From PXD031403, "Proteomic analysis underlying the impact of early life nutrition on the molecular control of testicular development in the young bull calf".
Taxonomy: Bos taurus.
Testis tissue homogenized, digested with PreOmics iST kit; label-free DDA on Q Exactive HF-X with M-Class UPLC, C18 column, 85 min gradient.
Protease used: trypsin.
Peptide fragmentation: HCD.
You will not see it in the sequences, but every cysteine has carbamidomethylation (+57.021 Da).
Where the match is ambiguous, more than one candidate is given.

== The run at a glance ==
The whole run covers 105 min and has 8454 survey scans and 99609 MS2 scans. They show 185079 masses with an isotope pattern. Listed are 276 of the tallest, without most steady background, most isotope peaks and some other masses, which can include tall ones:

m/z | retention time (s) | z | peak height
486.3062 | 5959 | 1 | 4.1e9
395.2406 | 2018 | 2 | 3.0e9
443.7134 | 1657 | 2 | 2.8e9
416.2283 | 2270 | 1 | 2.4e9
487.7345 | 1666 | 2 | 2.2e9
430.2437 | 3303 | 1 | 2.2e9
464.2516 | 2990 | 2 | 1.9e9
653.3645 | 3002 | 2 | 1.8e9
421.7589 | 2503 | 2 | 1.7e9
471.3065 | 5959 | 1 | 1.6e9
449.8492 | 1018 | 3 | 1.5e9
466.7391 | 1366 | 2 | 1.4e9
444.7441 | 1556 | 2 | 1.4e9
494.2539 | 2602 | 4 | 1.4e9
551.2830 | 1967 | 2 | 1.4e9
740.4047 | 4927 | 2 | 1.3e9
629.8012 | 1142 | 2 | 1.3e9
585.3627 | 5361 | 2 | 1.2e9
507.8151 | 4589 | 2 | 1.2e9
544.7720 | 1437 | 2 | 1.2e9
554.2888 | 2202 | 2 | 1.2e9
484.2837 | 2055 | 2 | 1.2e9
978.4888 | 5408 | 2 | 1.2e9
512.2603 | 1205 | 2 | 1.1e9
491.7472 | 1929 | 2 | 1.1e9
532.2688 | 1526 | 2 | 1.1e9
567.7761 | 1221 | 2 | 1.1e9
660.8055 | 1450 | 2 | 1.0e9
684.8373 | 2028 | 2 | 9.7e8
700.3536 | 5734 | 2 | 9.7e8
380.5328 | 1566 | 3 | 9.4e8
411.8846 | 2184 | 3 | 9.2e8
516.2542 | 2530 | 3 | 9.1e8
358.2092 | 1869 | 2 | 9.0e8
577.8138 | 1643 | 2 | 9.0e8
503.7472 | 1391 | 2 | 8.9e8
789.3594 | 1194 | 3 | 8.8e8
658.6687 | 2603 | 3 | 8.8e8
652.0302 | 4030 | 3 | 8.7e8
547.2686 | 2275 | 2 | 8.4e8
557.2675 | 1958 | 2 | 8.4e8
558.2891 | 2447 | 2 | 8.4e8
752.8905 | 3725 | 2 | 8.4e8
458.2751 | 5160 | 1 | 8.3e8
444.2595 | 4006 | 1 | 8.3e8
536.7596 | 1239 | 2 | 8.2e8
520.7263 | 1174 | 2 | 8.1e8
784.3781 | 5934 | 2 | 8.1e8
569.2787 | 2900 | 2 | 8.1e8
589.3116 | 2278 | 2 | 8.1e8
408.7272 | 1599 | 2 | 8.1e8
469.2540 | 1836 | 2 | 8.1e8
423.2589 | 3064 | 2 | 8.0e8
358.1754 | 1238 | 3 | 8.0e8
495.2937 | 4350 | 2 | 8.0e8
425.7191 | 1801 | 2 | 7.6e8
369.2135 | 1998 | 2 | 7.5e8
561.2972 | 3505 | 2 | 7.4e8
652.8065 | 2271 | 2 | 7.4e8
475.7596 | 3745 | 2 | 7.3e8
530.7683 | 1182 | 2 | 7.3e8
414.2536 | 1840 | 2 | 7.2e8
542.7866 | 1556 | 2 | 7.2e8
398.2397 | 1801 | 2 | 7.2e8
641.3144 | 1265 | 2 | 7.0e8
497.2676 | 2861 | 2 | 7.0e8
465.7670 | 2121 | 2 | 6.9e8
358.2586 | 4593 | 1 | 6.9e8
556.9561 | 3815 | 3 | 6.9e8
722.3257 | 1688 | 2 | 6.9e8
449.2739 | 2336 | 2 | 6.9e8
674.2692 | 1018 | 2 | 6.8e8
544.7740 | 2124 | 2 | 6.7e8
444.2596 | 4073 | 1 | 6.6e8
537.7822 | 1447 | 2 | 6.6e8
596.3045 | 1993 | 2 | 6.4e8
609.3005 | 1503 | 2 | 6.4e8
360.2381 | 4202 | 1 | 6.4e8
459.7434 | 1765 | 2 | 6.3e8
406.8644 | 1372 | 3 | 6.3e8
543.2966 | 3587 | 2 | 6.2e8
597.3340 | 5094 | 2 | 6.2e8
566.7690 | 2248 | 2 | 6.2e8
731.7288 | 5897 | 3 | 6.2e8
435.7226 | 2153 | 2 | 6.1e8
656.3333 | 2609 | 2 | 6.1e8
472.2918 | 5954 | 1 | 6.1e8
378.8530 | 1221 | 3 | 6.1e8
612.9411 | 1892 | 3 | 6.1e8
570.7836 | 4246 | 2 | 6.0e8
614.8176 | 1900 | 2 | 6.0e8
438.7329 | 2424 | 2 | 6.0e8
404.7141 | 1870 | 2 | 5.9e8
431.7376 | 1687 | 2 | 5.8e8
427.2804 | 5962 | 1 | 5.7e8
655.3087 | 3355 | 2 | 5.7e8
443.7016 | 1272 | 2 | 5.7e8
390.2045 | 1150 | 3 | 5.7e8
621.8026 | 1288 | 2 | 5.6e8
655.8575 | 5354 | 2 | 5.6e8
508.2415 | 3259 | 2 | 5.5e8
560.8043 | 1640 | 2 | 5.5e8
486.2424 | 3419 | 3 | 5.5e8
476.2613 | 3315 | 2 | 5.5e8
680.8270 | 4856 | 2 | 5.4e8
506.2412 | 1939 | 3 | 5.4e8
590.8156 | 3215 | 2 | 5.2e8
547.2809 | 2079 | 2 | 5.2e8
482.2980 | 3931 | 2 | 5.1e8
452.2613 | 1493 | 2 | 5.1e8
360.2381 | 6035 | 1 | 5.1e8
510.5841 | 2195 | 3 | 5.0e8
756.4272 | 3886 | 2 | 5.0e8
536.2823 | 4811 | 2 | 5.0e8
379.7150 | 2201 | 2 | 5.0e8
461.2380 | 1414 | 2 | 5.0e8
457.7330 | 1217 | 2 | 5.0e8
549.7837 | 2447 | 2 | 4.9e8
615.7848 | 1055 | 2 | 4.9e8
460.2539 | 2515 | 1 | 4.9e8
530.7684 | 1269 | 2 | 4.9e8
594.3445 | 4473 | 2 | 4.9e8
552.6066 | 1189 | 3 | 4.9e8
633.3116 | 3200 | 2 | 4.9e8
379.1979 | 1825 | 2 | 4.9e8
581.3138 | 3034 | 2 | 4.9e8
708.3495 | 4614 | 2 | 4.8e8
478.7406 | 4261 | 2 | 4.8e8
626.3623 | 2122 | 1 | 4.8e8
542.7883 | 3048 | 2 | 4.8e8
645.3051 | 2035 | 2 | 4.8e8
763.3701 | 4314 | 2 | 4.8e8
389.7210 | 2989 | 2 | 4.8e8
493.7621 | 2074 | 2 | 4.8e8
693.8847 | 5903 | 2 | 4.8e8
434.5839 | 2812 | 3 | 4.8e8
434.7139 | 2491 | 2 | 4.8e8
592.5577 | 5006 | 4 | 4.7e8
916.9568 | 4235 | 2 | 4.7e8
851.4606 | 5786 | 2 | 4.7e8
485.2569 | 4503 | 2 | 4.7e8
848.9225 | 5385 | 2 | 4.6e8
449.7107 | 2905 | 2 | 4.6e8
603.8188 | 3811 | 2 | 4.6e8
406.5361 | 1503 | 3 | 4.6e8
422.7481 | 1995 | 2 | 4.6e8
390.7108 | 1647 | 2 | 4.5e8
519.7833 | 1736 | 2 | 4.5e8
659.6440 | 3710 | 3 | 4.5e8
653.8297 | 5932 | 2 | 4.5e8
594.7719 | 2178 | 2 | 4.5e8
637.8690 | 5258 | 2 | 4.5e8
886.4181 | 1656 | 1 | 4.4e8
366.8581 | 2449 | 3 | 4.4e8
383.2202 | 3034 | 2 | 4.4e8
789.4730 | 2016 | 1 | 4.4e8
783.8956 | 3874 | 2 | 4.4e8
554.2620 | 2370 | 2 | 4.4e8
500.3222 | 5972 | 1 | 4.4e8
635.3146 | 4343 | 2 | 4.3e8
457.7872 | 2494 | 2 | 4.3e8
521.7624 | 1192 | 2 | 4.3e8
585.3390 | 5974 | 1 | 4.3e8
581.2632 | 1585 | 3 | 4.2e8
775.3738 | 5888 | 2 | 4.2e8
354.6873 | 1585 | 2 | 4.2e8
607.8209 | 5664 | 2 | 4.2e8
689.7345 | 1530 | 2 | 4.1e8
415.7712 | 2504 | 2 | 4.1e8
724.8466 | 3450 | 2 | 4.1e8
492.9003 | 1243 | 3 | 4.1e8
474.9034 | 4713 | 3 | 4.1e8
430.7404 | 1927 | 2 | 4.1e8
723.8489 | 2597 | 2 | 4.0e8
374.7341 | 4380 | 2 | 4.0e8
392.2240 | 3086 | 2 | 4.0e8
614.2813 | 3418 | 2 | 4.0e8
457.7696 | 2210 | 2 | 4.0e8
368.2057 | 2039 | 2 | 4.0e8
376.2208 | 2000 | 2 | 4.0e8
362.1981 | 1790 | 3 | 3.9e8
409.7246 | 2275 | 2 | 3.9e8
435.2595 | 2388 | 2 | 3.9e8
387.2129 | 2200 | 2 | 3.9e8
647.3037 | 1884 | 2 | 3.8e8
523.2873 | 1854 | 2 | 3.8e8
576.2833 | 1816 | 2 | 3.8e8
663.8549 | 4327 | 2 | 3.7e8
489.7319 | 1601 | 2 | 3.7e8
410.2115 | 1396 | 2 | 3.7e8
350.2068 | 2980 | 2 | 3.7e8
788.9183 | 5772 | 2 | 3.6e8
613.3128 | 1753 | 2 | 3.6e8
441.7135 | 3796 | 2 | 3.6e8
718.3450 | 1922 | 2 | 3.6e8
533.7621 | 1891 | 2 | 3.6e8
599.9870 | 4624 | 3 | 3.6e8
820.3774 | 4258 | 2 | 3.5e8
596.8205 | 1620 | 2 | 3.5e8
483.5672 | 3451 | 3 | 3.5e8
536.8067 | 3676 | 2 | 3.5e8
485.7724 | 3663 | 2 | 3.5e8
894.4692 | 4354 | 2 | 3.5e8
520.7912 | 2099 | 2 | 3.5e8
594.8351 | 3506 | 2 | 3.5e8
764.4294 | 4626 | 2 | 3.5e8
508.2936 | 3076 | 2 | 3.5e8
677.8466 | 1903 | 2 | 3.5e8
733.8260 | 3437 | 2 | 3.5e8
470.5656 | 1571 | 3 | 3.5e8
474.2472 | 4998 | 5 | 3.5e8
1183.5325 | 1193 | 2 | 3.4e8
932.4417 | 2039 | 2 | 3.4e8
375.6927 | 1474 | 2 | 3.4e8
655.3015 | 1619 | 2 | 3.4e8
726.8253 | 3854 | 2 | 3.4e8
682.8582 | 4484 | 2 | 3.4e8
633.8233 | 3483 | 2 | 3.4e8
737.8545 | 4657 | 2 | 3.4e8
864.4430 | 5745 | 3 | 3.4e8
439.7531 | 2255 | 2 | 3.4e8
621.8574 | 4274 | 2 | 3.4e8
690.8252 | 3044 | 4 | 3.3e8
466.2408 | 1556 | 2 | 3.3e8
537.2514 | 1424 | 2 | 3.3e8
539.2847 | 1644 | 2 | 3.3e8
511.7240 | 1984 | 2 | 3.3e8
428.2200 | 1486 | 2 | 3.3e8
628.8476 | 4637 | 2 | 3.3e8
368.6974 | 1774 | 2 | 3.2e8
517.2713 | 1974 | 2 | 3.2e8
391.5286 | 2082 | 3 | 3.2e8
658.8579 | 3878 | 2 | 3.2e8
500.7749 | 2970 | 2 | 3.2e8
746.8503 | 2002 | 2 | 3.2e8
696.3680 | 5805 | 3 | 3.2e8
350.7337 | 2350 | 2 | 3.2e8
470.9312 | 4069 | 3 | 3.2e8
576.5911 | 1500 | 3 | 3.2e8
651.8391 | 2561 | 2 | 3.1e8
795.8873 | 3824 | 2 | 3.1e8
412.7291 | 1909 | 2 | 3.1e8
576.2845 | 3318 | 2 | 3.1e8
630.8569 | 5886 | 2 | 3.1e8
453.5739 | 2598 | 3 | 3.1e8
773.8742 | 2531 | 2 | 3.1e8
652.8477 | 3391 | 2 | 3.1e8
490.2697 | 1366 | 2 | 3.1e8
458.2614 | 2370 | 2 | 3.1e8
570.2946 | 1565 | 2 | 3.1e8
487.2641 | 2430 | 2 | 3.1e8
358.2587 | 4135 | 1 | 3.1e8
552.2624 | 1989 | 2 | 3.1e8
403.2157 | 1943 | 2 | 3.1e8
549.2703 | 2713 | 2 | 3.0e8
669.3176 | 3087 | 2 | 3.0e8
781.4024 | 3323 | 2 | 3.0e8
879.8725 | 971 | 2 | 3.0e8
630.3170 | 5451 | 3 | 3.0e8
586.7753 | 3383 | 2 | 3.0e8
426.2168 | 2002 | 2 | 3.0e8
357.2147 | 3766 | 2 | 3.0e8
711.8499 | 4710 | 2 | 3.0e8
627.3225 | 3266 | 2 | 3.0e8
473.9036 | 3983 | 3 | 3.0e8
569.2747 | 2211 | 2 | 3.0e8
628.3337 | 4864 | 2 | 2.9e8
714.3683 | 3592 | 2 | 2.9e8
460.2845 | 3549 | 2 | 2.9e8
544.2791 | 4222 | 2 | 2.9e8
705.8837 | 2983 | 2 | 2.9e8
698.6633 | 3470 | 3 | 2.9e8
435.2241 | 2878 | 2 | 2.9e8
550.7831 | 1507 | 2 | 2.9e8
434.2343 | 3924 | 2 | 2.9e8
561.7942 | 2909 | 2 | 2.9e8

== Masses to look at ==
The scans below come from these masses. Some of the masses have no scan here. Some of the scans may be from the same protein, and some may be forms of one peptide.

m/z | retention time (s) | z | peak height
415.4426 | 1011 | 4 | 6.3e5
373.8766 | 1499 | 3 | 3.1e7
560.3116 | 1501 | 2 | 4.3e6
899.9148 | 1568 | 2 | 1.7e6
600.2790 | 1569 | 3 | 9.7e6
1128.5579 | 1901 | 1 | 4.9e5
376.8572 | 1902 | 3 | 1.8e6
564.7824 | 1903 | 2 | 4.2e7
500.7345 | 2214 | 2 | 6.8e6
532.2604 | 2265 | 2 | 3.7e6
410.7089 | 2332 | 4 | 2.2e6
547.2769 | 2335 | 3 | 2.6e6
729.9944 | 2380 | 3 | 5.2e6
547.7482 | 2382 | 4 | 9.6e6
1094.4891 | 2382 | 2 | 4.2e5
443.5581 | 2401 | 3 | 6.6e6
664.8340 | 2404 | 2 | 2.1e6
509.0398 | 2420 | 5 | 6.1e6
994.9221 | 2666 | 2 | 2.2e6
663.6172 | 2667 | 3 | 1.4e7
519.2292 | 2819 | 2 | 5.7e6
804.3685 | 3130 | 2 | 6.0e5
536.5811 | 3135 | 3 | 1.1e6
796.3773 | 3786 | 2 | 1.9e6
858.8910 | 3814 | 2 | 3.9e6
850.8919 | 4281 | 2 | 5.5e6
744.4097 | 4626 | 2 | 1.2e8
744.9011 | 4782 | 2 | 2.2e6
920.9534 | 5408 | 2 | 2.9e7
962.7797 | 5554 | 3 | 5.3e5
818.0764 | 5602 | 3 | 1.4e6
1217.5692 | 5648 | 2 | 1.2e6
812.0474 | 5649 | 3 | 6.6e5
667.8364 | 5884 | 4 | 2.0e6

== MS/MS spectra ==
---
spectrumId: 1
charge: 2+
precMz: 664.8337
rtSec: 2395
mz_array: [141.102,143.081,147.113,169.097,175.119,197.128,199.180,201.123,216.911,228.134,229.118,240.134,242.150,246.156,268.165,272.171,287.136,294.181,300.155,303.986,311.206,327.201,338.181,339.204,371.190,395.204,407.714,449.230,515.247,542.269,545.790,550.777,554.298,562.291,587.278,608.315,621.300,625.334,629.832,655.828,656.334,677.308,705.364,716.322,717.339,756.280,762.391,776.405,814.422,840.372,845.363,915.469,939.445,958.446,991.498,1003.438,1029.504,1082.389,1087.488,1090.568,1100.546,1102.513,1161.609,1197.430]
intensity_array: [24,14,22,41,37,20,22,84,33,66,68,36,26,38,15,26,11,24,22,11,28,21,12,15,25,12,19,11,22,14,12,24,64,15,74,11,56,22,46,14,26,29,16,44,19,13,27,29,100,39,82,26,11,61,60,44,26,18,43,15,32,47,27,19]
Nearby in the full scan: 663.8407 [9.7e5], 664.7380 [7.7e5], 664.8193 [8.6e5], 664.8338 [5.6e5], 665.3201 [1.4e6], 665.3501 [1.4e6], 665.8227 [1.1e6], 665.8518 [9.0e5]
Suggested sequence: DIANTPHELYR
Posterior probability: 0.99
Source protein: Collagen alpha-2(VI) chain (COL6A2, A0AAA9TXG2)
Peak annotations:
m/z 814.422: y6
m/z 201.123: a2
m/z 229.118: b2
m/z 175.119: y1
m/z 1100.546: y9
m/z 915.469: y7
m/z 1029.504: y8
m/z 550.777: y9++
m/z 300.155: b3
m/z 515.247: b5
m/z 407.714: y6++
m/z 655.828: prec-H2O++
m/z 542.269: y9-NH3++
m/z 338.181: y2
m/z 287.136: internal ANT
m/z 449.230: y7-H2O++

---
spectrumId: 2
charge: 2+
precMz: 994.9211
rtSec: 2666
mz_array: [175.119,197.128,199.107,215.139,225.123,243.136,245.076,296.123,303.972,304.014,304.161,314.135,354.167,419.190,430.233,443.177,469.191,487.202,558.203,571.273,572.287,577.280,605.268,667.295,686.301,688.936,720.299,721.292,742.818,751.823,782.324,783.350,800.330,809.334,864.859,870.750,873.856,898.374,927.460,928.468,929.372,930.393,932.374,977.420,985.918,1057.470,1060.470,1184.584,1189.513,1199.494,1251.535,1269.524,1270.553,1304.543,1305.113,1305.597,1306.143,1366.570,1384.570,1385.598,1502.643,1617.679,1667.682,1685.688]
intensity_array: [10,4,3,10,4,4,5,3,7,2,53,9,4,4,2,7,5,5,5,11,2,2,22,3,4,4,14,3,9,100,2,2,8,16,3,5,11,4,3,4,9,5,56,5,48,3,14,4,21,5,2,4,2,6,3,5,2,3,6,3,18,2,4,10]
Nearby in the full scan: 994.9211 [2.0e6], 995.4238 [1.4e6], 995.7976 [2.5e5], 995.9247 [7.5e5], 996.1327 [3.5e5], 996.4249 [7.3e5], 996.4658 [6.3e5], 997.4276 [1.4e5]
Suggested sequence: EIEDPTDEKPDDWDER
Posterior probability: 0.99
Source protein: Calmegin (CLGN, Q3SYT6)
Peak annotations:
m/z 751.823: y12++
m/z 932.374: y7
m/z 304.161: y2
m/z 985.918: prec-H2O++
m/z 605.268: y4
m/z 1189.513: y9
m/z 1502.643: y12
m/z 809.334: y13++
m/z 1060.470: y8
m/z 720.299: y5
m/z 571.273: internal PTDEK
m/z 873.856: y14++
m/z 215.139: a2
m/z 175.119: y1
m/z 1685.688: b14
m/z 929.372: b8
m/z 742.818: y12-H2O++
m/z 314.135: internal DPT
m/z 800.330: b7
m/z 443.177: internal EDPT
m/z 1304.543: y10
m/z 1384.570: b12
m/z 487.202: b4
m/z 245.076: internal ED
m/z 469.191: b4-H2O
m/z 930.393: y15++
m/z 1667.682: b14-H2O
m/z 243.136: b2
m/z 419.190: y3
m/z 225.123: b2-H2O
m/z 354.167: b3-H2O
m/z 864.859: y14-H2O++
m/z 296.123: internal DPT-H2O
m/z 667.295: b6-H2O
m/z 1057.470: b9
m/z 199.107: internal PT
m/z 1366.570: b12-H2O
m/z 1617.679: y13
m/z 1251.535: b11-H2O
m/z 782.324: b7-H2O

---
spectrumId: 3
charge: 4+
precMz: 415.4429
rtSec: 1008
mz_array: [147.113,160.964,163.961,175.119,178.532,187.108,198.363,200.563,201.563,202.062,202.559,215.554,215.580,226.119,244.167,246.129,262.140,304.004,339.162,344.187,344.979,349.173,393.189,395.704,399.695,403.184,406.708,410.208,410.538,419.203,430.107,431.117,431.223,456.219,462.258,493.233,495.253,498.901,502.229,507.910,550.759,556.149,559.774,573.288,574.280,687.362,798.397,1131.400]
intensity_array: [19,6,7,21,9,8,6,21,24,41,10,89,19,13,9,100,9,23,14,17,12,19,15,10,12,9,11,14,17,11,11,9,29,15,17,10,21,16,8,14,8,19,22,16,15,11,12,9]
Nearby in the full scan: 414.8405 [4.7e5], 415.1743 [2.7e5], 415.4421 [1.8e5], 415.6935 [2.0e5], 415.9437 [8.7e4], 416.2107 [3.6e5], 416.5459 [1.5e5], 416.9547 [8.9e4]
Suggested sequence: M(ox)QQHEQALADCRR
Posterior probability: 0.99
Source protein: E3 ubiquitin-protein ligase CHIP (STUB1, E1B7G3)
Peak annotations:
m/z 246.129: y3++
m/z 431.223: y7++
m/z 559.774: y9++
m/z 175.119: y1
m/z 495.253: y8++
m/z 339.162: y5++
m/z 419.203: y10+++
m/z 395.704: y6++

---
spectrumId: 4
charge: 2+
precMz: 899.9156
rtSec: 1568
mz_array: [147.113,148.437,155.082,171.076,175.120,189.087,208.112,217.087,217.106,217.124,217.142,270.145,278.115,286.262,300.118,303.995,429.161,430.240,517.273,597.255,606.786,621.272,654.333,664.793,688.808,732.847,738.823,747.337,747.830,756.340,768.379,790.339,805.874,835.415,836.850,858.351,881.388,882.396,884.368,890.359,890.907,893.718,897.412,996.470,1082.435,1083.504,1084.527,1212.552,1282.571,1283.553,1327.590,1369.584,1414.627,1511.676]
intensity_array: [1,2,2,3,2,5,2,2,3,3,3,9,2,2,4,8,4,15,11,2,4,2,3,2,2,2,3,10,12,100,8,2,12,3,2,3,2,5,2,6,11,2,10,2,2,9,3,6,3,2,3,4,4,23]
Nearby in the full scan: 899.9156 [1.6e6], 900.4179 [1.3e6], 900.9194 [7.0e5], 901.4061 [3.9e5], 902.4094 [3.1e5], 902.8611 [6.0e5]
Suggested sequence: TSVPSDESVENHSPASR
Posterior probability: 0.99
Source protein: Protein sel-1 homolog 1 (SEL1L, F1MGJ5)
Peak annotations:
m/z 756.340: y14++
m/z 1511.676: y14
m/z 430.240: y4
m/z 805.874: y15++
m/z 747.830: y14-NH3++
m/z 890.907: prec-H2O++
m/z 517.273: y5
m/z 897.412: y8
m/z 747.337: y14-H2O++
m/z 270.145: b3-H2O
m/z 1083.504: y10
m/z 768.379: y7
m/z 1212.552: y11
m/z 189.087: b2
m/z 429.161: internal PSDE
m/z 606.786: y11++
m/z 1414.627: y13
m/z 1369.584: b13
m/z 300.118: internal PSD
m/z 654.333: y6
m/z 1282.571: b12
m/z 171.076: b2-H2O
m/z 1327.590: y12
m/z 175.120: y1
m/z 996.470: y9

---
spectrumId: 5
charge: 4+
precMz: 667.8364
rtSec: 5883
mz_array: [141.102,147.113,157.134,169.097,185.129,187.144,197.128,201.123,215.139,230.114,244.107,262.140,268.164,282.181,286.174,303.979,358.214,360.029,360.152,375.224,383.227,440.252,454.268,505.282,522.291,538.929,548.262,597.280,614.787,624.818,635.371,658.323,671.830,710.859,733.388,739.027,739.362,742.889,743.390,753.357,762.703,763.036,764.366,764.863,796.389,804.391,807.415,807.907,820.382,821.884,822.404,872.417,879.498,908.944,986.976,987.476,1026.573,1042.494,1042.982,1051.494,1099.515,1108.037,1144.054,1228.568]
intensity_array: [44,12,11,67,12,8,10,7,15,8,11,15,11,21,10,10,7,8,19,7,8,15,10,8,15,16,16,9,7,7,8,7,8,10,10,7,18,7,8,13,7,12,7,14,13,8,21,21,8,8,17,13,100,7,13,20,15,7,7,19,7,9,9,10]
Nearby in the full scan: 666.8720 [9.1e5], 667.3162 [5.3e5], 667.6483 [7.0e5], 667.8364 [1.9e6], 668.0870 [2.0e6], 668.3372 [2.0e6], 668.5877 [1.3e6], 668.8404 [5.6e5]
Suggested sequence: PALTAIEGTAHGEPCHFPFLFLDK
Posterior probability: 0.99
Source protein: Protein sel-1 homolog 1 (SEL1L, F1MGJ5)
Peak annotations:
m/z 879.498: y7
m/z 169.097: b2
m/z 141.102: a2
m/z 282.181: b3
m/z 987.476: y17++ isotope
m/z 1051.494: y18++
m/z 739.362: y19+++ isotope
m/z 548.262: b16+++
m/z 440.252: y7++
m/z 262.140: y2
m/z 1026.573: y8
m/z 522.291: y4
m/z 215.139: internal LT
m/z 796.389: y21+++
m/z 986.976: y17++
m/z 753.357: b15++
m/z 872.417: y14++
m/z 147.113: y1
m/z 185.129: internal AL
m/z 763.036: y20+++ isotope
m/z 268.164: internal ALT-H2O
m/z 157.134: internal AL-CO
m/z 454.268: b5
m/z 733.388: internal PFLFLD
m/z 710.859: y11++
m/z 286.174: internal ALT
m/z 197.128: internal LT-H2O
m/z 597.280: b17+++
m/z 1108.037: y19++
m/z 230.114: internal GTA
m/z 187.144: internal LT-CO
m/z 635.371: y5
m/z 383.227: b4
m/z 821.884: b16++
m/z 505.282: internal FPFL
m/z 739.027: y19+++
m/z 375.224: y3
m/z 762.703: y20+++
m/z 1042.494: y18-H2O++
m/z 358.214: internal PFL
m/z 658.323: y17+++
m/z 1042.982: y18-NH3++
m/z 624.818: b13++
m/z 1099.515: y19-NH3++

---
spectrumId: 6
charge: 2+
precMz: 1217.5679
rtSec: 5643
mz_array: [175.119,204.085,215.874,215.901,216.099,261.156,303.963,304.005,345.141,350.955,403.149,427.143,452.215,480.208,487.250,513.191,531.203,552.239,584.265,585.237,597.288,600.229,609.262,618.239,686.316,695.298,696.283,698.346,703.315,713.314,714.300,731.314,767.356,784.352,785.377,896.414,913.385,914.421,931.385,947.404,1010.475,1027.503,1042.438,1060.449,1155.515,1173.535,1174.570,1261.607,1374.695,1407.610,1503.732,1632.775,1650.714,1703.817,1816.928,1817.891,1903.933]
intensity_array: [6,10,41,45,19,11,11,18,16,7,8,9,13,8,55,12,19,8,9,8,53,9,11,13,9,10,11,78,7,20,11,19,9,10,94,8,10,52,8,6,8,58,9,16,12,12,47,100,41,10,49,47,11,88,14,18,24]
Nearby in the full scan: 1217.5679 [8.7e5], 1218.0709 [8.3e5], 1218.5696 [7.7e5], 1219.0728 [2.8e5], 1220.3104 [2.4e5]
Suggested sequence: SQEGESIAEEISFLESPNPENK
Posterior probability: 0.99
Source protein: Protein sel-1 homolog 1 (SEL1L, F1MGJ5)
Peak annotations:
m/z 1261.607: y11
m/z 785.377: y7
m/z 1703.817: y15
m/z 698.346: y6
m/z 1027.503: y9
m/z 487.250: y4
m/z 914.421: y8
m/z 1503.732: y13
m/z 1632.775: y14
m/z 1174.570: y10
m/z 1374.695: y12
m/z 1903.933: y17
m/z 713.314: b7-H2O
m/z 216.099: b2
m/z 731.314: b7
m/z 531.203: b5
m/z 345.141: b3
m/z 1060.449: b10
m/z 1816.928: y16
m/z 618.239: b6
m/z 513.191: b5-H2O
m/z 1173.535: b11
m/z 1155.515: b11-H2O
m/z 261.156: y2
m/z 714.300: b7-NH3
m/z 913.385: b9-H2O
m/z 784.352: b8-H2O
m/z 1407.610: b13
m/z 584.265: y5-NH3
m/z 1042.438: b10-H2O
m/z 767.356: y7-H2O
m/z 600.229: b6-H2O
m/z 1010.475: y9-NH3
m/z 931.385: b9
m/z 552.239: internal PNPEN
m/z 896.414: y8-H2O
m/z 403.149: internal EGES

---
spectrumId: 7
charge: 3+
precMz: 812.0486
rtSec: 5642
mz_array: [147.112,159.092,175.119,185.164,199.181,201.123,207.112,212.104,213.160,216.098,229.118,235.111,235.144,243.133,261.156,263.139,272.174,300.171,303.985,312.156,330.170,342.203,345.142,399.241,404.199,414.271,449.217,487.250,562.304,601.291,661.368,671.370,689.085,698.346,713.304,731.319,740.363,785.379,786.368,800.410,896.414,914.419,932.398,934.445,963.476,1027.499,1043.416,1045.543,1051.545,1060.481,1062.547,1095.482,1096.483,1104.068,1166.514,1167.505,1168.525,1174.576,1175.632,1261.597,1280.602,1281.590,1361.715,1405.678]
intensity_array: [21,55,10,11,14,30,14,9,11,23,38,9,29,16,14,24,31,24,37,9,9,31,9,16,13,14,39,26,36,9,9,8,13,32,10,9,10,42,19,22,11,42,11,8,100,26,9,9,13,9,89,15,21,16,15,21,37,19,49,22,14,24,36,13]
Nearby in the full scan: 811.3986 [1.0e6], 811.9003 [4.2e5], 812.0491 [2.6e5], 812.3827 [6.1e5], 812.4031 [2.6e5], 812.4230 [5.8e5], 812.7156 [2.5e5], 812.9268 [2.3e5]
Same neutral mass as scan 6, in a different charge state and at about the same time. The peaks in common include scan 6's y2, y4, y6, y7, y8, y9, y10 and y11.
Suggested sequence: SQEGESIAEEISFLESPNPENK
Posterior probability: 0.99
Source protein: Protein sel-1 homolog 1 (SEL1L, F1MGJ5)
Peak annotations:
m/z 785.379: y7
m/z 914.419: y8
m/z 698.346: y6
m/z 1027.499: y9
m/z 487.250: y4
m/z 216.098: b2
m/z 1261.597: y11
m/z 147.112: y1
m/z 1174.576: y10
m/z 261.156: y2
m/z 896.414: y8-H2O
m/z 713.304: b7-H2O
m/z 731.319: b7
m/z 1043.416: b10-NH3
m/z 345.142: b3
m/z 601.291: y5
Apparently also in the isolation window: YVWLVYEQEGPLK (2+, m/z 812.42): b2 263.139, y4 414.271, b3 449.217, b4 562.304, b5 661.368, y6 671.370, y7 800.410, y8 963.476, y9 1062.547, y10 1175.632, y11 1361.715

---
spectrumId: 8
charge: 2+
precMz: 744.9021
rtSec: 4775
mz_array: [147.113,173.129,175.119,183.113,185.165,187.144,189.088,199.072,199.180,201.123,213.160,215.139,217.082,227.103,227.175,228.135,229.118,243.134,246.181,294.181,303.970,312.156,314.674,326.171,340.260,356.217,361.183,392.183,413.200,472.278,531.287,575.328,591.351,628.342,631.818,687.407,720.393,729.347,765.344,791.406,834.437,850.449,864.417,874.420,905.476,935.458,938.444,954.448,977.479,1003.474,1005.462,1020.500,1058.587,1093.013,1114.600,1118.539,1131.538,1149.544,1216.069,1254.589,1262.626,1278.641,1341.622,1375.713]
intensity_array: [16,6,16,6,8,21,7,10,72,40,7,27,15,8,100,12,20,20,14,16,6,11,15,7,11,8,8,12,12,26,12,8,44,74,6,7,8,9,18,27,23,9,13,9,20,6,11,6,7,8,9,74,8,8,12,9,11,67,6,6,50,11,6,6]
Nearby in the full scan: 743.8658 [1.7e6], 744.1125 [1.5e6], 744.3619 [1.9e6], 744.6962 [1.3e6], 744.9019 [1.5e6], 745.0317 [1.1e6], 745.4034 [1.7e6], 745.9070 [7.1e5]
Suggested sequence: ILIEN(deam)ANEPSIFK
Posterior probability: 0.99
Source protein: Calmegin (CLGN, Q3SYT6)
Peak annotations:
m/z 227.175: b2
m/z 1020.500: y9
m/z 199.180: a2
m/z 1149.544: y10
m/z 1262.626: y11
m/z 591.351: y5
m/z 201.123: internal SI
m/z 215.139: internal IE-CO
m/z 834.437: y7
m/z 243.134: internal IE
m/z 905.476: y8
m/z 294.181: y2
m/z 147.113: y1
m/z 340.260: b3
m/z 1131.538: y10-H2O
m/z 227.103: internal EP
m/z 356.217: internal LIE
m/z 1003.474: y9-NH3
m/z 720.393: y6
m/z 631.818: y11++
m/z 183.113: internal SI-H2O
m/z 1375.713: y12
m/z 173.129: internal SI-CO

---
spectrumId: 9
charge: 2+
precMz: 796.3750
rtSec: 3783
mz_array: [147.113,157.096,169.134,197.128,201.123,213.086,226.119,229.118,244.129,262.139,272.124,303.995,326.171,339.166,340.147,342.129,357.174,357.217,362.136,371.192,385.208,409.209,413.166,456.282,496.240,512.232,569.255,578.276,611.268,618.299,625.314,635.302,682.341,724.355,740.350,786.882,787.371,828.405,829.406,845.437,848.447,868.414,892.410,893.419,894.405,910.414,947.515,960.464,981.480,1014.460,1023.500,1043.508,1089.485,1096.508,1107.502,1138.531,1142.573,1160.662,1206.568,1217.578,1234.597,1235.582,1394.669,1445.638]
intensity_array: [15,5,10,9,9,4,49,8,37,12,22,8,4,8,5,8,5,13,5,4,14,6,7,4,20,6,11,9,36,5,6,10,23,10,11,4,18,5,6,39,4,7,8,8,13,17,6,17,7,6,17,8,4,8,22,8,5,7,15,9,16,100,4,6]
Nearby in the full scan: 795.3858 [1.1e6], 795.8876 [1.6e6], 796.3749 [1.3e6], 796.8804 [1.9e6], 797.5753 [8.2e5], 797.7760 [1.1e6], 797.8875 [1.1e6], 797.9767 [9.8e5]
Suggested sequence: EVADRWAADGWGMK
Posterior probability: 0.85
Source protein: Calmegin (CLGN, Q3SYT6)
Peak annotations:
m/z 787.371: prec-H2O++
m/z 147.113: y1
m/z 740.350: b6-NH3
m/z 578.276: y5
m/z 201.123: a2
m/z 229.118: b2
m/z 1445.638: b13
m/z 1014.460: b9
m/z 828.405: b7
Apparently also in the isolation window: GVDIVM(ox)DPLGGSDTAK (2+, m/z 795.89): b2 157.096, b3 272.124, b4 385.208, y7 635.302, y9 845.437, y10 960.464, y11 1107.502, y12 1206.568

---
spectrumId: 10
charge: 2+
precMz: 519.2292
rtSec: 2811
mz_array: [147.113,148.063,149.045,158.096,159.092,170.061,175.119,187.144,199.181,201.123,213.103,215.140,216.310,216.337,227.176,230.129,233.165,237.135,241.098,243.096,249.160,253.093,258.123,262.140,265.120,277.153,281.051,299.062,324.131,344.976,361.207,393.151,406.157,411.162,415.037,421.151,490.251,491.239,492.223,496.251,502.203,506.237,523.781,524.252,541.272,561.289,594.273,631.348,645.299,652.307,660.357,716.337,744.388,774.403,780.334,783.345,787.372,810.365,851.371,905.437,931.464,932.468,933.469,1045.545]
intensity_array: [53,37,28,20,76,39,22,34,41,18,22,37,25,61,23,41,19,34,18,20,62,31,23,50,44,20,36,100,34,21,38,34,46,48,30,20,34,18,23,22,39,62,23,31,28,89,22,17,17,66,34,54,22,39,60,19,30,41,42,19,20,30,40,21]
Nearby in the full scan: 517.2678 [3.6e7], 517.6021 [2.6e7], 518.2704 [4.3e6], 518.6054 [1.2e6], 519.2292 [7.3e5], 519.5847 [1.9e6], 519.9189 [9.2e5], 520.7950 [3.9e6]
Suggested sequence: WAADGWGM(ox)K
Posterior probability: 0.90
Source protein: Calmegin (CLGN, Q3SYT6)
Peak annotations:
m/z 159.092: imm W
m/z 780.334: y7
m/z 716.337: y7-CH4SO
m/z 147.113: y1
m/z 851.371: y8
m/z 230.129: a2
m/z 787.372: y8-CH4SO
m/z 258.123: b2
m/z 594.273: y5
m/z 645.299: y6-CH4SO

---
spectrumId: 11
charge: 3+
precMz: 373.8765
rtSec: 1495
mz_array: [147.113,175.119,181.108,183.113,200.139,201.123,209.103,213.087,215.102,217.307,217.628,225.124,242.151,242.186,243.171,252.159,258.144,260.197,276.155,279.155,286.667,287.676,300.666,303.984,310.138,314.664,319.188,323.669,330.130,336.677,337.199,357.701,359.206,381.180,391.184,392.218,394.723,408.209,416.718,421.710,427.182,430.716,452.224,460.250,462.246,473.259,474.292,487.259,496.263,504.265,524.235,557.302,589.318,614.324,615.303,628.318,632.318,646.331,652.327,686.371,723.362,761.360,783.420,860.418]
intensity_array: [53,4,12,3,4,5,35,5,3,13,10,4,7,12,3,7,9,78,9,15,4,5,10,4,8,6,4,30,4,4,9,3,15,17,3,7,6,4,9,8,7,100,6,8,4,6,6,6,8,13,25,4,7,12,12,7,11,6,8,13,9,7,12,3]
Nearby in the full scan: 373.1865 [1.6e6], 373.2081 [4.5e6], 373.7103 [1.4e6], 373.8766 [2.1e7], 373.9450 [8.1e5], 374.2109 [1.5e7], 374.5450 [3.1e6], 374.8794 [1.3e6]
Suggested sequence: HAKPPDVDLK
Posterior probability: 0.99
Source protein: Calmegin (CLGN, Q3SYT6)
Peak annotations:
m/z 430.716: b8++
m/z 260.197: y2
m/z 147.113: y1
m/z 209.103: b2
m/z 323.669: b6++
m/z 524.235: internal PPDVD
m/z 686.371: y6
m/z 783.420: y7
m/z 242.186: y2-H2O
m/z 181.108: a2
m/z 217.628: b4++
m/z 337.199: b3
m/z 310.138: internal PPD
m/z 421.710: b8-H2O++
m/z 589.318: y5
m/z 427.182: internal PDVD
m/z 392.218: y7++
m/z 628.318: b6-H2O
m/z 314.664: b6-H2O++
m/z 646.331: b6
m/z 474.292: y4
m/z 487.259: b9++
m/z 213.087: internal PD
m/z 200.139: internal AK
m/z 319.188: b3-H2O
m/z 330.130: internal DVD
m/z 215.102: internal DV
m/z 243.171: y2-NH3
m/z 860.418: b8

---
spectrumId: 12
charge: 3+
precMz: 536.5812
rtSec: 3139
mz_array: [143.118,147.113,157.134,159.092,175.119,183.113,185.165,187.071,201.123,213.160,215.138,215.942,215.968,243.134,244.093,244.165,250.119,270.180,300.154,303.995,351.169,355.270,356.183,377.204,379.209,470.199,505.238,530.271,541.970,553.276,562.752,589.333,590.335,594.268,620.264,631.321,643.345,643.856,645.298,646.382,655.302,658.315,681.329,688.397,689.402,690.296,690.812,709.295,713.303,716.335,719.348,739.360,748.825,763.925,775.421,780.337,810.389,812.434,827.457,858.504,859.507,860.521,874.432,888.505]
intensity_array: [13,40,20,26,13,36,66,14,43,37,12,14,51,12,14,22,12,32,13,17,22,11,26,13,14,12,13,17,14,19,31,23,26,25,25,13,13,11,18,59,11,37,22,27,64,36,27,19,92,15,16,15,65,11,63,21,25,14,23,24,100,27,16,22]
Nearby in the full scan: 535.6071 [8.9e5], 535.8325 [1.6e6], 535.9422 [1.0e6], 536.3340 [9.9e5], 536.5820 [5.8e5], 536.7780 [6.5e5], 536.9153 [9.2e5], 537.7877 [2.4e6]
Against scan 10, the neutral mass is about 570.28 Da heavier. Recurring here: that scan's y1, y5 and y7.
Suggested sequence: EVADRWAADGWGM(ox)K
Posterior probability: 0.90
Source protein: Calmegin (CLGN, Q3SYT6)
Peak annotations:
m/z 201.123: a2
m/z 147.113: y1
m/z 159.092: imm W
m/z 810.389: b7-H2O
m/z 594.268: y5
m/z 351.169: y3
m/z 780.337: y7
m/z 709.295: y6
m/z 553.276: b5-H2O
m/z 645.298: y6-CH4SO
m/z 530.271: y5-CH4SO
m/z 716.335: y7-CH4SO
m/z 300.154: b3

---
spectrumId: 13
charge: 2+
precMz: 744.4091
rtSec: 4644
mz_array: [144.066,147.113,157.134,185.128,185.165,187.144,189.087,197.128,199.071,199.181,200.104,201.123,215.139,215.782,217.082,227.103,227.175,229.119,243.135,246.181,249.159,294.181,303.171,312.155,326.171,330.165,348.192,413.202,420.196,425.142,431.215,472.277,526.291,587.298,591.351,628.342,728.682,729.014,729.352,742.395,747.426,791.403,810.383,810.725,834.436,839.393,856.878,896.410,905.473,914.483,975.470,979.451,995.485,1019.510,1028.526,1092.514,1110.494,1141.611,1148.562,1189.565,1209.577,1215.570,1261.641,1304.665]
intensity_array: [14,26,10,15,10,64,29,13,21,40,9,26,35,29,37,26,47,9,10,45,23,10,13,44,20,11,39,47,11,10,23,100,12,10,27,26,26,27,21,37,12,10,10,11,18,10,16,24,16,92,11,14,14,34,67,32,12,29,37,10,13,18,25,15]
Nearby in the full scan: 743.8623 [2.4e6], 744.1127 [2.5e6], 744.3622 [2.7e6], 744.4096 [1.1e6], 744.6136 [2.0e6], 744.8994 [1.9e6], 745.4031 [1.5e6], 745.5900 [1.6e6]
Against scan 8, the neutral mass is about 0.99 Da lighter. The peaks in common include scan 8's b2, y1, y2, y5, y7 and y8. Moved by the same mass: that scan's y9 to 1019.510, y10 to 1148.562, y11 to 1261.641.
Suggested sequence: ILIENANEPSIFK
Posterior probability: 0.99
Source protein: Calmegin (CLGN, Q3SYT6)
Peak annotations:
m/z 227.175: b2
m/z 199.181: a2
m/z 1148.562: y10
m/z 1019.510: y9
m/z 591.351: y5
m/z 147.113: y1
m/z 1261.641: y11
m/z 834.436: y7
m/z 905.473: y8
m/z 294.181: y2

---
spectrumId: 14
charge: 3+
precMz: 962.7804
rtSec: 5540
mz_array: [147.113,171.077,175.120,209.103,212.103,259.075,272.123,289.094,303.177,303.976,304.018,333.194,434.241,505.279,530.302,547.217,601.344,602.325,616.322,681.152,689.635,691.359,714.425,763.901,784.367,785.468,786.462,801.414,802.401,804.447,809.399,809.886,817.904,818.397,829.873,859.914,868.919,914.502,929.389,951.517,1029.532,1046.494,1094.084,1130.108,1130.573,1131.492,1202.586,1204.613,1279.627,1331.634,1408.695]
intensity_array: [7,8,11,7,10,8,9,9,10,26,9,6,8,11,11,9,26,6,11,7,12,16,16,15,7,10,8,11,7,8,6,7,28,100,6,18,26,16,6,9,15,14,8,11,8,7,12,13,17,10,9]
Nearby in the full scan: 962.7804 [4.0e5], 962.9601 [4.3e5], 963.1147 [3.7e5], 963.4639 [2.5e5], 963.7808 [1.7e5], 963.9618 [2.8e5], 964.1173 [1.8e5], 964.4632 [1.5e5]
Suggested sequence: AHFFLGQCQLEM(ox)ESYDEAIANLQR
Posterior probability: 0.99
Source protein: E3 ubiquitin-protein ligase CHIP (STUB1, E1B7G3)
Peak annotations:
m/z 601.344: y5
m/z 1279.627: y11
m/z 914.502: y8
m/z 714.425: y6
m/z 1029.532: y9
m/z 1202.586: b10
m/z 530.302: y4
m/z 175.120: y1
m/z 616.322: b5
m/z 801.414: b7
m/z 1331.634: b11
m/z 303.177: y2
m/z 785.468: y7
m/z 1408.695: y12
m/z 784.367: b7-NH3
m/z 209.103: b2
m/z 929.389: b15++

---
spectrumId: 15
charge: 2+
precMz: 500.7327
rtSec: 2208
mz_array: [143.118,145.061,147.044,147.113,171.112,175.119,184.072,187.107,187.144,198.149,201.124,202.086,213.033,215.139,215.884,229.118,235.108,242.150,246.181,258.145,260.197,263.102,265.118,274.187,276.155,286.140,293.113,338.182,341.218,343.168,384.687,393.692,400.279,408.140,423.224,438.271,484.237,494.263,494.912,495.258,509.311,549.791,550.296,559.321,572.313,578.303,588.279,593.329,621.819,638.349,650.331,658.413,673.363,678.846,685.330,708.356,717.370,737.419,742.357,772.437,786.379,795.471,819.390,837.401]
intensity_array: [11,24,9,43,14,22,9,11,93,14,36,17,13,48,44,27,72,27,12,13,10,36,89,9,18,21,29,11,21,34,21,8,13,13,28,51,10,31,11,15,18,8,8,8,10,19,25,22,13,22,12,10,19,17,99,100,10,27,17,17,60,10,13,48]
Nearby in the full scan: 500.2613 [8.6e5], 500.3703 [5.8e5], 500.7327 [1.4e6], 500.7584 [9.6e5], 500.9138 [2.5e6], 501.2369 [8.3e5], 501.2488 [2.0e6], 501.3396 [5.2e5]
Suggested sequence: YEDVAFEK
Posterior probability: 0.99
Source protein: Calmegin (CLGN, Q3SYT6)
Peak annotations:
m/z 708.356: y6
m/z 265.118: a2
m/z 837.401: y7
m/z 147.113: y1
m/z 494.263: y4
m/z 293.113: b2
m/z 423.224: y3
m/z 593.329: y5
m/z 286.140: internal DVA
m/z 276.155: y2
m/z 258.145: y2-H2O
m/z 819.390: y7-H2O
m/z 408.140: b3

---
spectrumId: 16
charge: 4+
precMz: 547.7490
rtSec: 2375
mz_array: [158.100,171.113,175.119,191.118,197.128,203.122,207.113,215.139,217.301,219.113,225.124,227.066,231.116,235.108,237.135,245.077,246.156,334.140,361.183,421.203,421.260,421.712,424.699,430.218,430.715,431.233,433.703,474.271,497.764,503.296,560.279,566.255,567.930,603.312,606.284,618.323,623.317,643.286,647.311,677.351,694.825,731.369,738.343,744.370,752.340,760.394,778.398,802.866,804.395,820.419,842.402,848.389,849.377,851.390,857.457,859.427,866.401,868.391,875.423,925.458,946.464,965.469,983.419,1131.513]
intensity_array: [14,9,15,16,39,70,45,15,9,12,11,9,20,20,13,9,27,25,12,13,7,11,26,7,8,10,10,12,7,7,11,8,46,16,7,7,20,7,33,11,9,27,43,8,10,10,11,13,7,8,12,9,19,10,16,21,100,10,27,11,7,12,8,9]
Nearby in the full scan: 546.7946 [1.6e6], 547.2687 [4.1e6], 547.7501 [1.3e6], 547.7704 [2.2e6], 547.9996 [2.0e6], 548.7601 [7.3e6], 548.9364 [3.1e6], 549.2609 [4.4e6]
Against scan 2, this peptide measures about 199.14 Da heavier. Moved by the same mass, divided by the ion's charge: scan 2's y2 to 503.296 (y4 here), y3 to 618.323 (y5 here), y4 to 804.395 (y6 here), y7 to 1131.513 (y9 here), y12++ to 851.390 (y14++ here).
Suggested sequence: EIEDPTDEKPDDWDERAK
Posterior probability: 0.90
Source protein: Calmegin (CLGN, Q3SYT6)
Peak annotations:
m/z 567.930: y14+++
m/z 215.139: a2
m/z 802.866: y13++
m/z 225.124: b2-H2O
m/z 752.340: y12++
m/z 851.390: y14++
m/z 1131.513: y9
m/z 694.825: y11++
m/z 566.255: y9++
m/z 618.323: y5
m/z 503.296: y4
m/z 804.395: y6
Apparently also in the isolation window: FADLSEAANR (2+, m/z 547.27): y1 175.119, b2 219.113, b3 334.140, y4 431.233, y5 560.279, y6 647.311, y7 760.394, y8 875.423, y9 946.464

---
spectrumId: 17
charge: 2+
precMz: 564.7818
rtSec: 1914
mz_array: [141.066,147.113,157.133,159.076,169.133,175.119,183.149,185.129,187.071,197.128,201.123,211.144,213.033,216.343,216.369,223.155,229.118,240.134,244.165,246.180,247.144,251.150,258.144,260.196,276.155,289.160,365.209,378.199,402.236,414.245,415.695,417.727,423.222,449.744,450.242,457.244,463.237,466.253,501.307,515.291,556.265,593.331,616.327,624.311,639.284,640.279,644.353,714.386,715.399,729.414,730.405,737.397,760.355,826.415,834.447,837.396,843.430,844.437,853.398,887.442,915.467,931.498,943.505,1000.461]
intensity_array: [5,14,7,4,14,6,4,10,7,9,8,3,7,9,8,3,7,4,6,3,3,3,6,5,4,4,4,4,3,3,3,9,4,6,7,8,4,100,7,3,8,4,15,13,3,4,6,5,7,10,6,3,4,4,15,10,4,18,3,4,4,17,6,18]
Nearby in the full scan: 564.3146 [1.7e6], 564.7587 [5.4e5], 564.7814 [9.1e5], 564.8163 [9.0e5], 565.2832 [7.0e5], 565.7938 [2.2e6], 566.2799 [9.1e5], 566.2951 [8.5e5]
Compared with scan 15, this peptide measures about 128.10 Da heavier. The peaks in common include that scan's y1, y2, y3, y5 and y7.
Suggested sequence: KYEDVAFEK
Posterior probability: 0.90
Source protein: Calmegin (CLGN, Q3SYT6)
Peak annotations:
m/z 1000.461: y8
m/z 147.113: y1
m/z 837.396: y7
m/z 556.265: prec-NH3++
m/z 258.144: y2-H2O
m/z 423.222: y3
m/z 593.331: y5
m/z 276.155: y2
m/z 853.398: b7

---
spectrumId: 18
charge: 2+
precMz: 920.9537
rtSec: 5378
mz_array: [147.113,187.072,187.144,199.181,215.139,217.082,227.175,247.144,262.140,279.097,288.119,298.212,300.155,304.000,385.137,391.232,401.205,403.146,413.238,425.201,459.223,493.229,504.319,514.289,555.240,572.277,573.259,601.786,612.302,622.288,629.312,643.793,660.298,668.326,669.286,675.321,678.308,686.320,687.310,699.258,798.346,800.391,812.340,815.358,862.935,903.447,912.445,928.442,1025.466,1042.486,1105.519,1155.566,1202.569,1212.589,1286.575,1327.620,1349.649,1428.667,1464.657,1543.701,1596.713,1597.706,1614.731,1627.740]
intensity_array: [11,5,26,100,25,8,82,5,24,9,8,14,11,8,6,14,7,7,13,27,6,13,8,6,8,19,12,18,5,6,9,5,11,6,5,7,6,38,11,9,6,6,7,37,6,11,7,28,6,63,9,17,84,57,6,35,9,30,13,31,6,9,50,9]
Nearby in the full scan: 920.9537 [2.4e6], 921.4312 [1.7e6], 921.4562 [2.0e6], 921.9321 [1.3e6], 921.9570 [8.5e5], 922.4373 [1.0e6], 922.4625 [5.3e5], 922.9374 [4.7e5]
Suggested sequence: LLADTDGLNLENFYDK
Posterior probability: 0.99
Source protein: Calmegin (CLGN, Q3SYT6)
Peak annotations:
m/z 199.181: a2
m/z 227.175: b2
m/z 1042.486: y8
m/z 1212.589: y10
m/z 1614.731: y14
m/z 686.320: y5
m/z 815.358: y6
m/z 1327.620: y11
m/z 1543.701: y13
m/z 1428.667: y12
m/z 928.442: y7
m/z 425.201: y3
m/z 262.140: y2
m/z 572.277: y4
m/z 298.212: b3
m/z 413.238: b4
m/z 147.113: y1
m/z 300.155: internal LAD
m/z 279.097: internal YD
m/z 1597.706: y14-NH3
m/z 629.312: b6
m/z 217.082: internal DT
m/z 288.119: internal ADT
m/z 555.240: y4-NH3
m/z 912.445: prec-NH3++
m/z 403.146: internal ADTD
m/z 401.205: internal LADT
m/z 514.289: b5
m/z 668.326: b7-H2O
m/z 1025.466: y8-NH3
m/z 1596.713: y14-H2O
m/z 187.072: internal AD
m/z 669.286: y5-NH3
Apparently also in the isolation window: TLYDFPGNDAEDLPFK (2+, m/z 921.43): b2 215.139, y3 391.232, b4 493.229, y4 504.319, y10 1105.519, y11 1202.569, y13 1464.657, y14 1627.740

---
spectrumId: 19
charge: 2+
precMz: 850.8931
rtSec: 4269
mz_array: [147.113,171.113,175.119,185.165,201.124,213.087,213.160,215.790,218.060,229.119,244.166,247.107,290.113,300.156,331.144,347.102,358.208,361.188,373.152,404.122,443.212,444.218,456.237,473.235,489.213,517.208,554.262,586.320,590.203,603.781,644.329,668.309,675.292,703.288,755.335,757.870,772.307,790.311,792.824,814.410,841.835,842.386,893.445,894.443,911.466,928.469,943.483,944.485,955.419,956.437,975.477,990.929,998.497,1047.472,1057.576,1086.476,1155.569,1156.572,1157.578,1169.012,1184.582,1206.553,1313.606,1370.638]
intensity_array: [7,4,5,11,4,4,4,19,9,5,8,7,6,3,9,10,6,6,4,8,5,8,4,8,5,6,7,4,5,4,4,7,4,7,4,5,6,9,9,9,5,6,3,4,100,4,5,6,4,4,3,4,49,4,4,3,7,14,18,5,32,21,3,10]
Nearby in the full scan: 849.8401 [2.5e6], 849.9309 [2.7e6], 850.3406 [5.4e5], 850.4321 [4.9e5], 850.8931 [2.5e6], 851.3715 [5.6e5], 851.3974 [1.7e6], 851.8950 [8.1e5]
Suggested sequence: IGCGEWSPPMIDNPK
Posterior probability: 0.99
Source protein: Calmegin (CLGN, Q3SYT6)
Peak annotations:
m/z 911.466: y8
m/z 998.497: y9
m/z 1184.582: y10
m/z 1370.638: y12
m/z 347.102: internal CGE
m/z 814.410: y7
m/z 331.144: b3
m/z 790.311: b7
m/z 218.060: internal GC
m/z 404.122: internal GCGE
m/z 473.235: y4
m/z 244.166: y2
m/z 668.309: internal PPMIDN
m/z 703.288: b6
m/z 554.262: internal PPMID
m/z 147.113: y1
m/z 358.208: y3
m/z 772.307: b7-H2O
m/z 517.208: b5
m/z 842.386: prec-NH3++
m/z 229.119: internal ID
m/z 489.213: a5
m/z 201.124: internal ID-CO
m/z 894.443: y8-NH3
m/z 675.292: a6
m/z 373.152: internal GEW
m/z 456.237: y8++
m/z 586.320: y5
m/z 171.113: b2

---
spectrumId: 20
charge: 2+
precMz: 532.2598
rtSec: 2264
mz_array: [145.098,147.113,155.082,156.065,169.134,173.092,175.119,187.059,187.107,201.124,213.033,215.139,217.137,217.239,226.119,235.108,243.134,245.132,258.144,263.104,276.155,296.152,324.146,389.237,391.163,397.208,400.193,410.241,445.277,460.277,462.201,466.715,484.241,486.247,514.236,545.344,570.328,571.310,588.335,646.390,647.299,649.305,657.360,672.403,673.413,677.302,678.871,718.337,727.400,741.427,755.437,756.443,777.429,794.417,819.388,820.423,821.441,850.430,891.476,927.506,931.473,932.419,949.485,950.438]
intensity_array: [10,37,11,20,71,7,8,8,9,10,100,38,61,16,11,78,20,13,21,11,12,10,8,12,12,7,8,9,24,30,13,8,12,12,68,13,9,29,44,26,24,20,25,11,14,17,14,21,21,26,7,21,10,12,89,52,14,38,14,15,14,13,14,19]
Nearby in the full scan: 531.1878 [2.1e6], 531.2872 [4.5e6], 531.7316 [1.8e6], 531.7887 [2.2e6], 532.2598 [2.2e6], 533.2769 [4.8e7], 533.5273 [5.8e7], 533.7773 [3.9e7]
Suggested sequence: LMTAYSSYK
Posterior probability: 0.99
Source protein: Protein sel-1 homolog 1 (SEL1L, F1MGJ5)
Peak annotations:
m/z 819.388: y7
m/z 217.137: a2
m/z 147.113: y1
m/z 647.299: y5
m/z 718.337: y6
m/z 649.305: b6-H2O
m/z 950.438: y8
m/z 932.419: y8-H2O
m/z 245.132: b2
m/z 484.241: y4
m/z 466.715: y8-H2O++
m/z 397.208: y3

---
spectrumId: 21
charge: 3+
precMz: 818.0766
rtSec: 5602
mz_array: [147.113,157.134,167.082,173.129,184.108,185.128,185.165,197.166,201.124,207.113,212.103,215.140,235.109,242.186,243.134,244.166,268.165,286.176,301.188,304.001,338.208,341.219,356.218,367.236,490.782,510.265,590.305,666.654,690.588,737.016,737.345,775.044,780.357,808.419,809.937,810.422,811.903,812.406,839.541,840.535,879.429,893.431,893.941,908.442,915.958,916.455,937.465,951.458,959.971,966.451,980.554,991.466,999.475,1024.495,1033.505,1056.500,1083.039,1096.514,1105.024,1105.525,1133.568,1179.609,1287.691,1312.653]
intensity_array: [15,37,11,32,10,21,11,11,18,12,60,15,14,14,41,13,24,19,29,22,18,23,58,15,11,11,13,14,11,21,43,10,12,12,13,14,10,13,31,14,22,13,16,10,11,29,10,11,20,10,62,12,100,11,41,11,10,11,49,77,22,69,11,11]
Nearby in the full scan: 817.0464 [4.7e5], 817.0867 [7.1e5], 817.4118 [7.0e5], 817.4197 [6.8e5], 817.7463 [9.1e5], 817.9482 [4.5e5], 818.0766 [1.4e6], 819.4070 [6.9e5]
Suggested sequence: KIPNPDYFEDNHPFLLTSFR via the M+2 peak
Posterior probability: 0.90
Source protein: Calmegin (CLGN, Q3SYT6)
Peak annotations:
m/z 999.475: y16++
m/z 1105.525: y18++ isotope
m/z 980.554: y8
m/z 1105.024: y18++
m/z 737.345: y18+++ isotope
m/z 737.016: y18+++
m/z 810.422: b7-H2O
m/z 242.186: b2
m/z 893.431: y14++
m/z 812.406: y13++ isotope
m/z 1056.500: y17++
m/z 1096.514: y18-NH3++
m/z 490.782: y8++
m/z 510.265: y4
m/z 811.903: y13++

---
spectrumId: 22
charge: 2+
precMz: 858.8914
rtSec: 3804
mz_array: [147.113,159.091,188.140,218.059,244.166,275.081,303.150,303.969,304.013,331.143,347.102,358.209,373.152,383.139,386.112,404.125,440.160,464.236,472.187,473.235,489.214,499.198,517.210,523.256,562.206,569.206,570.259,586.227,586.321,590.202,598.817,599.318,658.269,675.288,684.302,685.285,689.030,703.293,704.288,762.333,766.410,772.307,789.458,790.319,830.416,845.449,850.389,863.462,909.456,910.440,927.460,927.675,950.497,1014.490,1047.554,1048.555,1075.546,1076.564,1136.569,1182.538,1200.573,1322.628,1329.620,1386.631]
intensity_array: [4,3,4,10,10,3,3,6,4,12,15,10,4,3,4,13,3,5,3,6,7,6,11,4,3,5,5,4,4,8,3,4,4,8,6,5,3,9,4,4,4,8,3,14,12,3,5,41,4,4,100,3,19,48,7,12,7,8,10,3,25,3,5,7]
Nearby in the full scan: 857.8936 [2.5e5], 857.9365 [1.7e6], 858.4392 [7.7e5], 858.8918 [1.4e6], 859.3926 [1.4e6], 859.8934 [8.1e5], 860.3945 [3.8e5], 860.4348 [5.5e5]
Relative to scan 19, this peptide measures about 16.00 Da heavier. The peaks in common include that scan's b5, b6, b7, y1, y2, y3, y4 and y5. Moved by the same mass, divided by the ion's charge: scan 19's y7 to 830.416, y8 to 927.460, y8++ to 464.236, y9 to 1014.490, y10 to 1200.573.
Suggested sequence: IGCGEWSPPM(ox)IDNPK
Posterior probability: 0.99
Source protein: Calmegin (CLGN, Q3SYT6)
Peak annotations:
m/z 927.460: y8
m/z 1014.490: y9
m/z 863.462: y8-CH4SO
m/z 1200.573: y10
m/z 950.497: y9-CH4SO
m/z 347.102: internal CGE
m/z 790.319: b7
m/z 404.125: internal GCGE
m/z 830.416: y7
m/z 331.143: b3
m/z 517.210: b5
m/z 1136.569: y10-CH4SO
m/z 358.209: y3
m/z 244.166: y2
m/z 218.059: internal GC
m/z 703.293: b6
m/z 772.307: b7-H2O
m/z 1386.631: y12
m/z 489.214: a5
m/z 684.302: internal PPM(ox)IDN
m/z 473.235: y4
m/z 499.198: b5-H2O
m/z 570.259: internal PPM(ox)ID
m/z 464.236: y8++
m/z 850.389: prec-NH3++
m/z 685.285: b6-H2O
m/z 1329.620: y11
m/z 910.440: y8-NH3
m/z 147.113: y1
m/z 766.410: y7-CH4SO
m/z 586.321: y5
m/z 373.152: internal GEW
m/z 909.456: y8-H2O
m/z 159.091: imm W
m/z 275.081: internal GCG
m/z 303.150: a3

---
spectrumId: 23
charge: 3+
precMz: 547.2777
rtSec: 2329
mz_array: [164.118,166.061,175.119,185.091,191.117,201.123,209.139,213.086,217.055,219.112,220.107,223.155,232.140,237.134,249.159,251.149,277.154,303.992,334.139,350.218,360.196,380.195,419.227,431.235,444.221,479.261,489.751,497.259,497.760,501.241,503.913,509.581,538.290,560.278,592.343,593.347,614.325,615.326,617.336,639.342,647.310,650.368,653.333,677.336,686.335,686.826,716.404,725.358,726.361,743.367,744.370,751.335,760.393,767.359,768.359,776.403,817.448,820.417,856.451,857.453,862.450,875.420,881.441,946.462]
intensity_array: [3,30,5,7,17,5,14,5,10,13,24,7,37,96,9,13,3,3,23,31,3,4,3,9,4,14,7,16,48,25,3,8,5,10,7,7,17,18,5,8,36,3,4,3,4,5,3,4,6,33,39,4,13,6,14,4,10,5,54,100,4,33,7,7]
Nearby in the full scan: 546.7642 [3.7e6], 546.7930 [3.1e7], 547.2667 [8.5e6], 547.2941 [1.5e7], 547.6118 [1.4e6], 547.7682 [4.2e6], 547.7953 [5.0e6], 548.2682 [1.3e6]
Suggested sequence: IHQENELHSYLTR
Posterior probability: 0.90
Source protein: E3 ubiquitin-protein ligase CHIP (STUB1, E1B7G3)
Peak annotations:
m/z 501.241: b8++
m/z 251.149: b2
m/z 509.581: y12+++
m/z 639.342: y5
m/z 223.155: a2
m/z 686.826: y11-NH3++
m/z 175.119: y1
m/z 776.403: y6
m/z 380.195: y6-NH3++
m/z 751.335: b6
m/z 686.335: y11-H2O++
Apparently also in the isolation window: FADLSEAANR (2+, m/z 547.27): b2 219.112, b3 334.139, y3 360.196, y4 431.235, y5 560.278, y6 647.310, y7 760.393, y8 875.420, y9 946.462

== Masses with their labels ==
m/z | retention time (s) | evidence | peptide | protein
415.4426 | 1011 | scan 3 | M(ox)QQHEQALADCRR | STUB1
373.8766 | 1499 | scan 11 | HAKPPDVDLK | CLGN
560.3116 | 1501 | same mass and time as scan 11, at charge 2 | HAKPPDVDLK | CLGN
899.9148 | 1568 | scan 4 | TSVPSDESVENHSPASR | SEL1L
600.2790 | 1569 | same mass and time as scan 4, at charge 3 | TSVPSDESVENHSPASR | SEL1L
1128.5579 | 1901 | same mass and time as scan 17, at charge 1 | KYEDVAFEK | CLGN
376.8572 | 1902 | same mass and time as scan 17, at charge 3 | KYEDVAFEK | CLGN
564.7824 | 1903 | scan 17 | KYEDVAFEK | CLGN
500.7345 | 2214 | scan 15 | YEDVAFEK | CLGN
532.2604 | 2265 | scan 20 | LMTAYSSYK | SEL1L
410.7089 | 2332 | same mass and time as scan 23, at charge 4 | IHQENELHSYLTR | STUB1
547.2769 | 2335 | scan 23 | IHQENELHSYLTR | STUB1
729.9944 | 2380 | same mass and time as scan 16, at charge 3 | EIEDPTDEKPDDWDERAK | CLGN
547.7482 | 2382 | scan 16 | EIEDPTDEKPDDWDERAK | CLGN
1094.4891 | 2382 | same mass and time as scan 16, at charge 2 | EIEDPTDEKPDDWDERAK | CLGN
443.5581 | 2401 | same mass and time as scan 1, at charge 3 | DIANTPHELYR | COL6A2
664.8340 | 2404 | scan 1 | DIANTPHELYR | COL6A2
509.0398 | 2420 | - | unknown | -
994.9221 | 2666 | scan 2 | EIEDPTDEKPDDWDER | CLGN
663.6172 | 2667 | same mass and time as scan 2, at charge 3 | EIEDPTDEKPDDWDER | CLGN
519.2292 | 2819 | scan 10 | WAADGWGM(ox)K | CLGN
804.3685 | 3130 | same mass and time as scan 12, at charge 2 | EVADRWAADGWGM(ox)K | CLGN
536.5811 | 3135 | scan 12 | EVADRWAADGWGM(ox)K | CLGN
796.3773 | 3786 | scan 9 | EVADRWAADGWGMK | CLGN
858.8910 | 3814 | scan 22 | IGCGEWSPPM(ox)IDNPK | CLGN
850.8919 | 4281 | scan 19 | IGCGEWSPPMIDNPK | CLGN
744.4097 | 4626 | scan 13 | ILIENANEPSIFK | CLGN
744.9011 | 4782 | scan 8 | ILIEN(deam)ANEPSIFK | CLGN
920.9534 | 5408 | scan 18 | LLADTDGLNLENFYDK | CLGN
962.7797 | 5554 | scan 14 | AHFFLGQCQLEM(ox)ESYDEAIANLQR | STUB1
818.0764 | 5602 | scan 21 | KIPNPDYFEDNHPFLLTSFR via the M+2 peak | CLGN
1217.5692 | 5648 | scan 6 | SQEGESIAEEISFLESPNPENK | SEL1L
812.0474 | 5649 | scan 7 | SQEGESIAEEISFLESPNPENK | SEL1L
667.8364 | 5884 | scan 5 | PALTAIEGTAHGEPCHFPFLFLDK | SEL1L

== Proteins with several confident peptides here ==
- Scans 2, 8, 9, 10, 11, 12, 13, 15, 16, 17, 18, 19, 21 and 22: 11 peptides of Calmegin (CLGN, Q3SYT6). These scans cover residues 154-169, 205-214, 262-279, 349-363, 386-405, 430-456 and 495-503 of its 606 residues.
- Scans 3, 14 and 23: 3 peptides of E3 ubiquitin-protein ligase CHIP (STUB1, E1B7G3). These scans cover residues 362-374, 385-408 and 444-456 of its 592 residues.
- Scans 4, 5, 6, 7 and 20: 4 peptides of Protein sel-1 homolog 1 (SEL1L, F1MGJ5). These scans cover residues 37-53, 81-102, 113-136 and 559-567 of its 794 residues.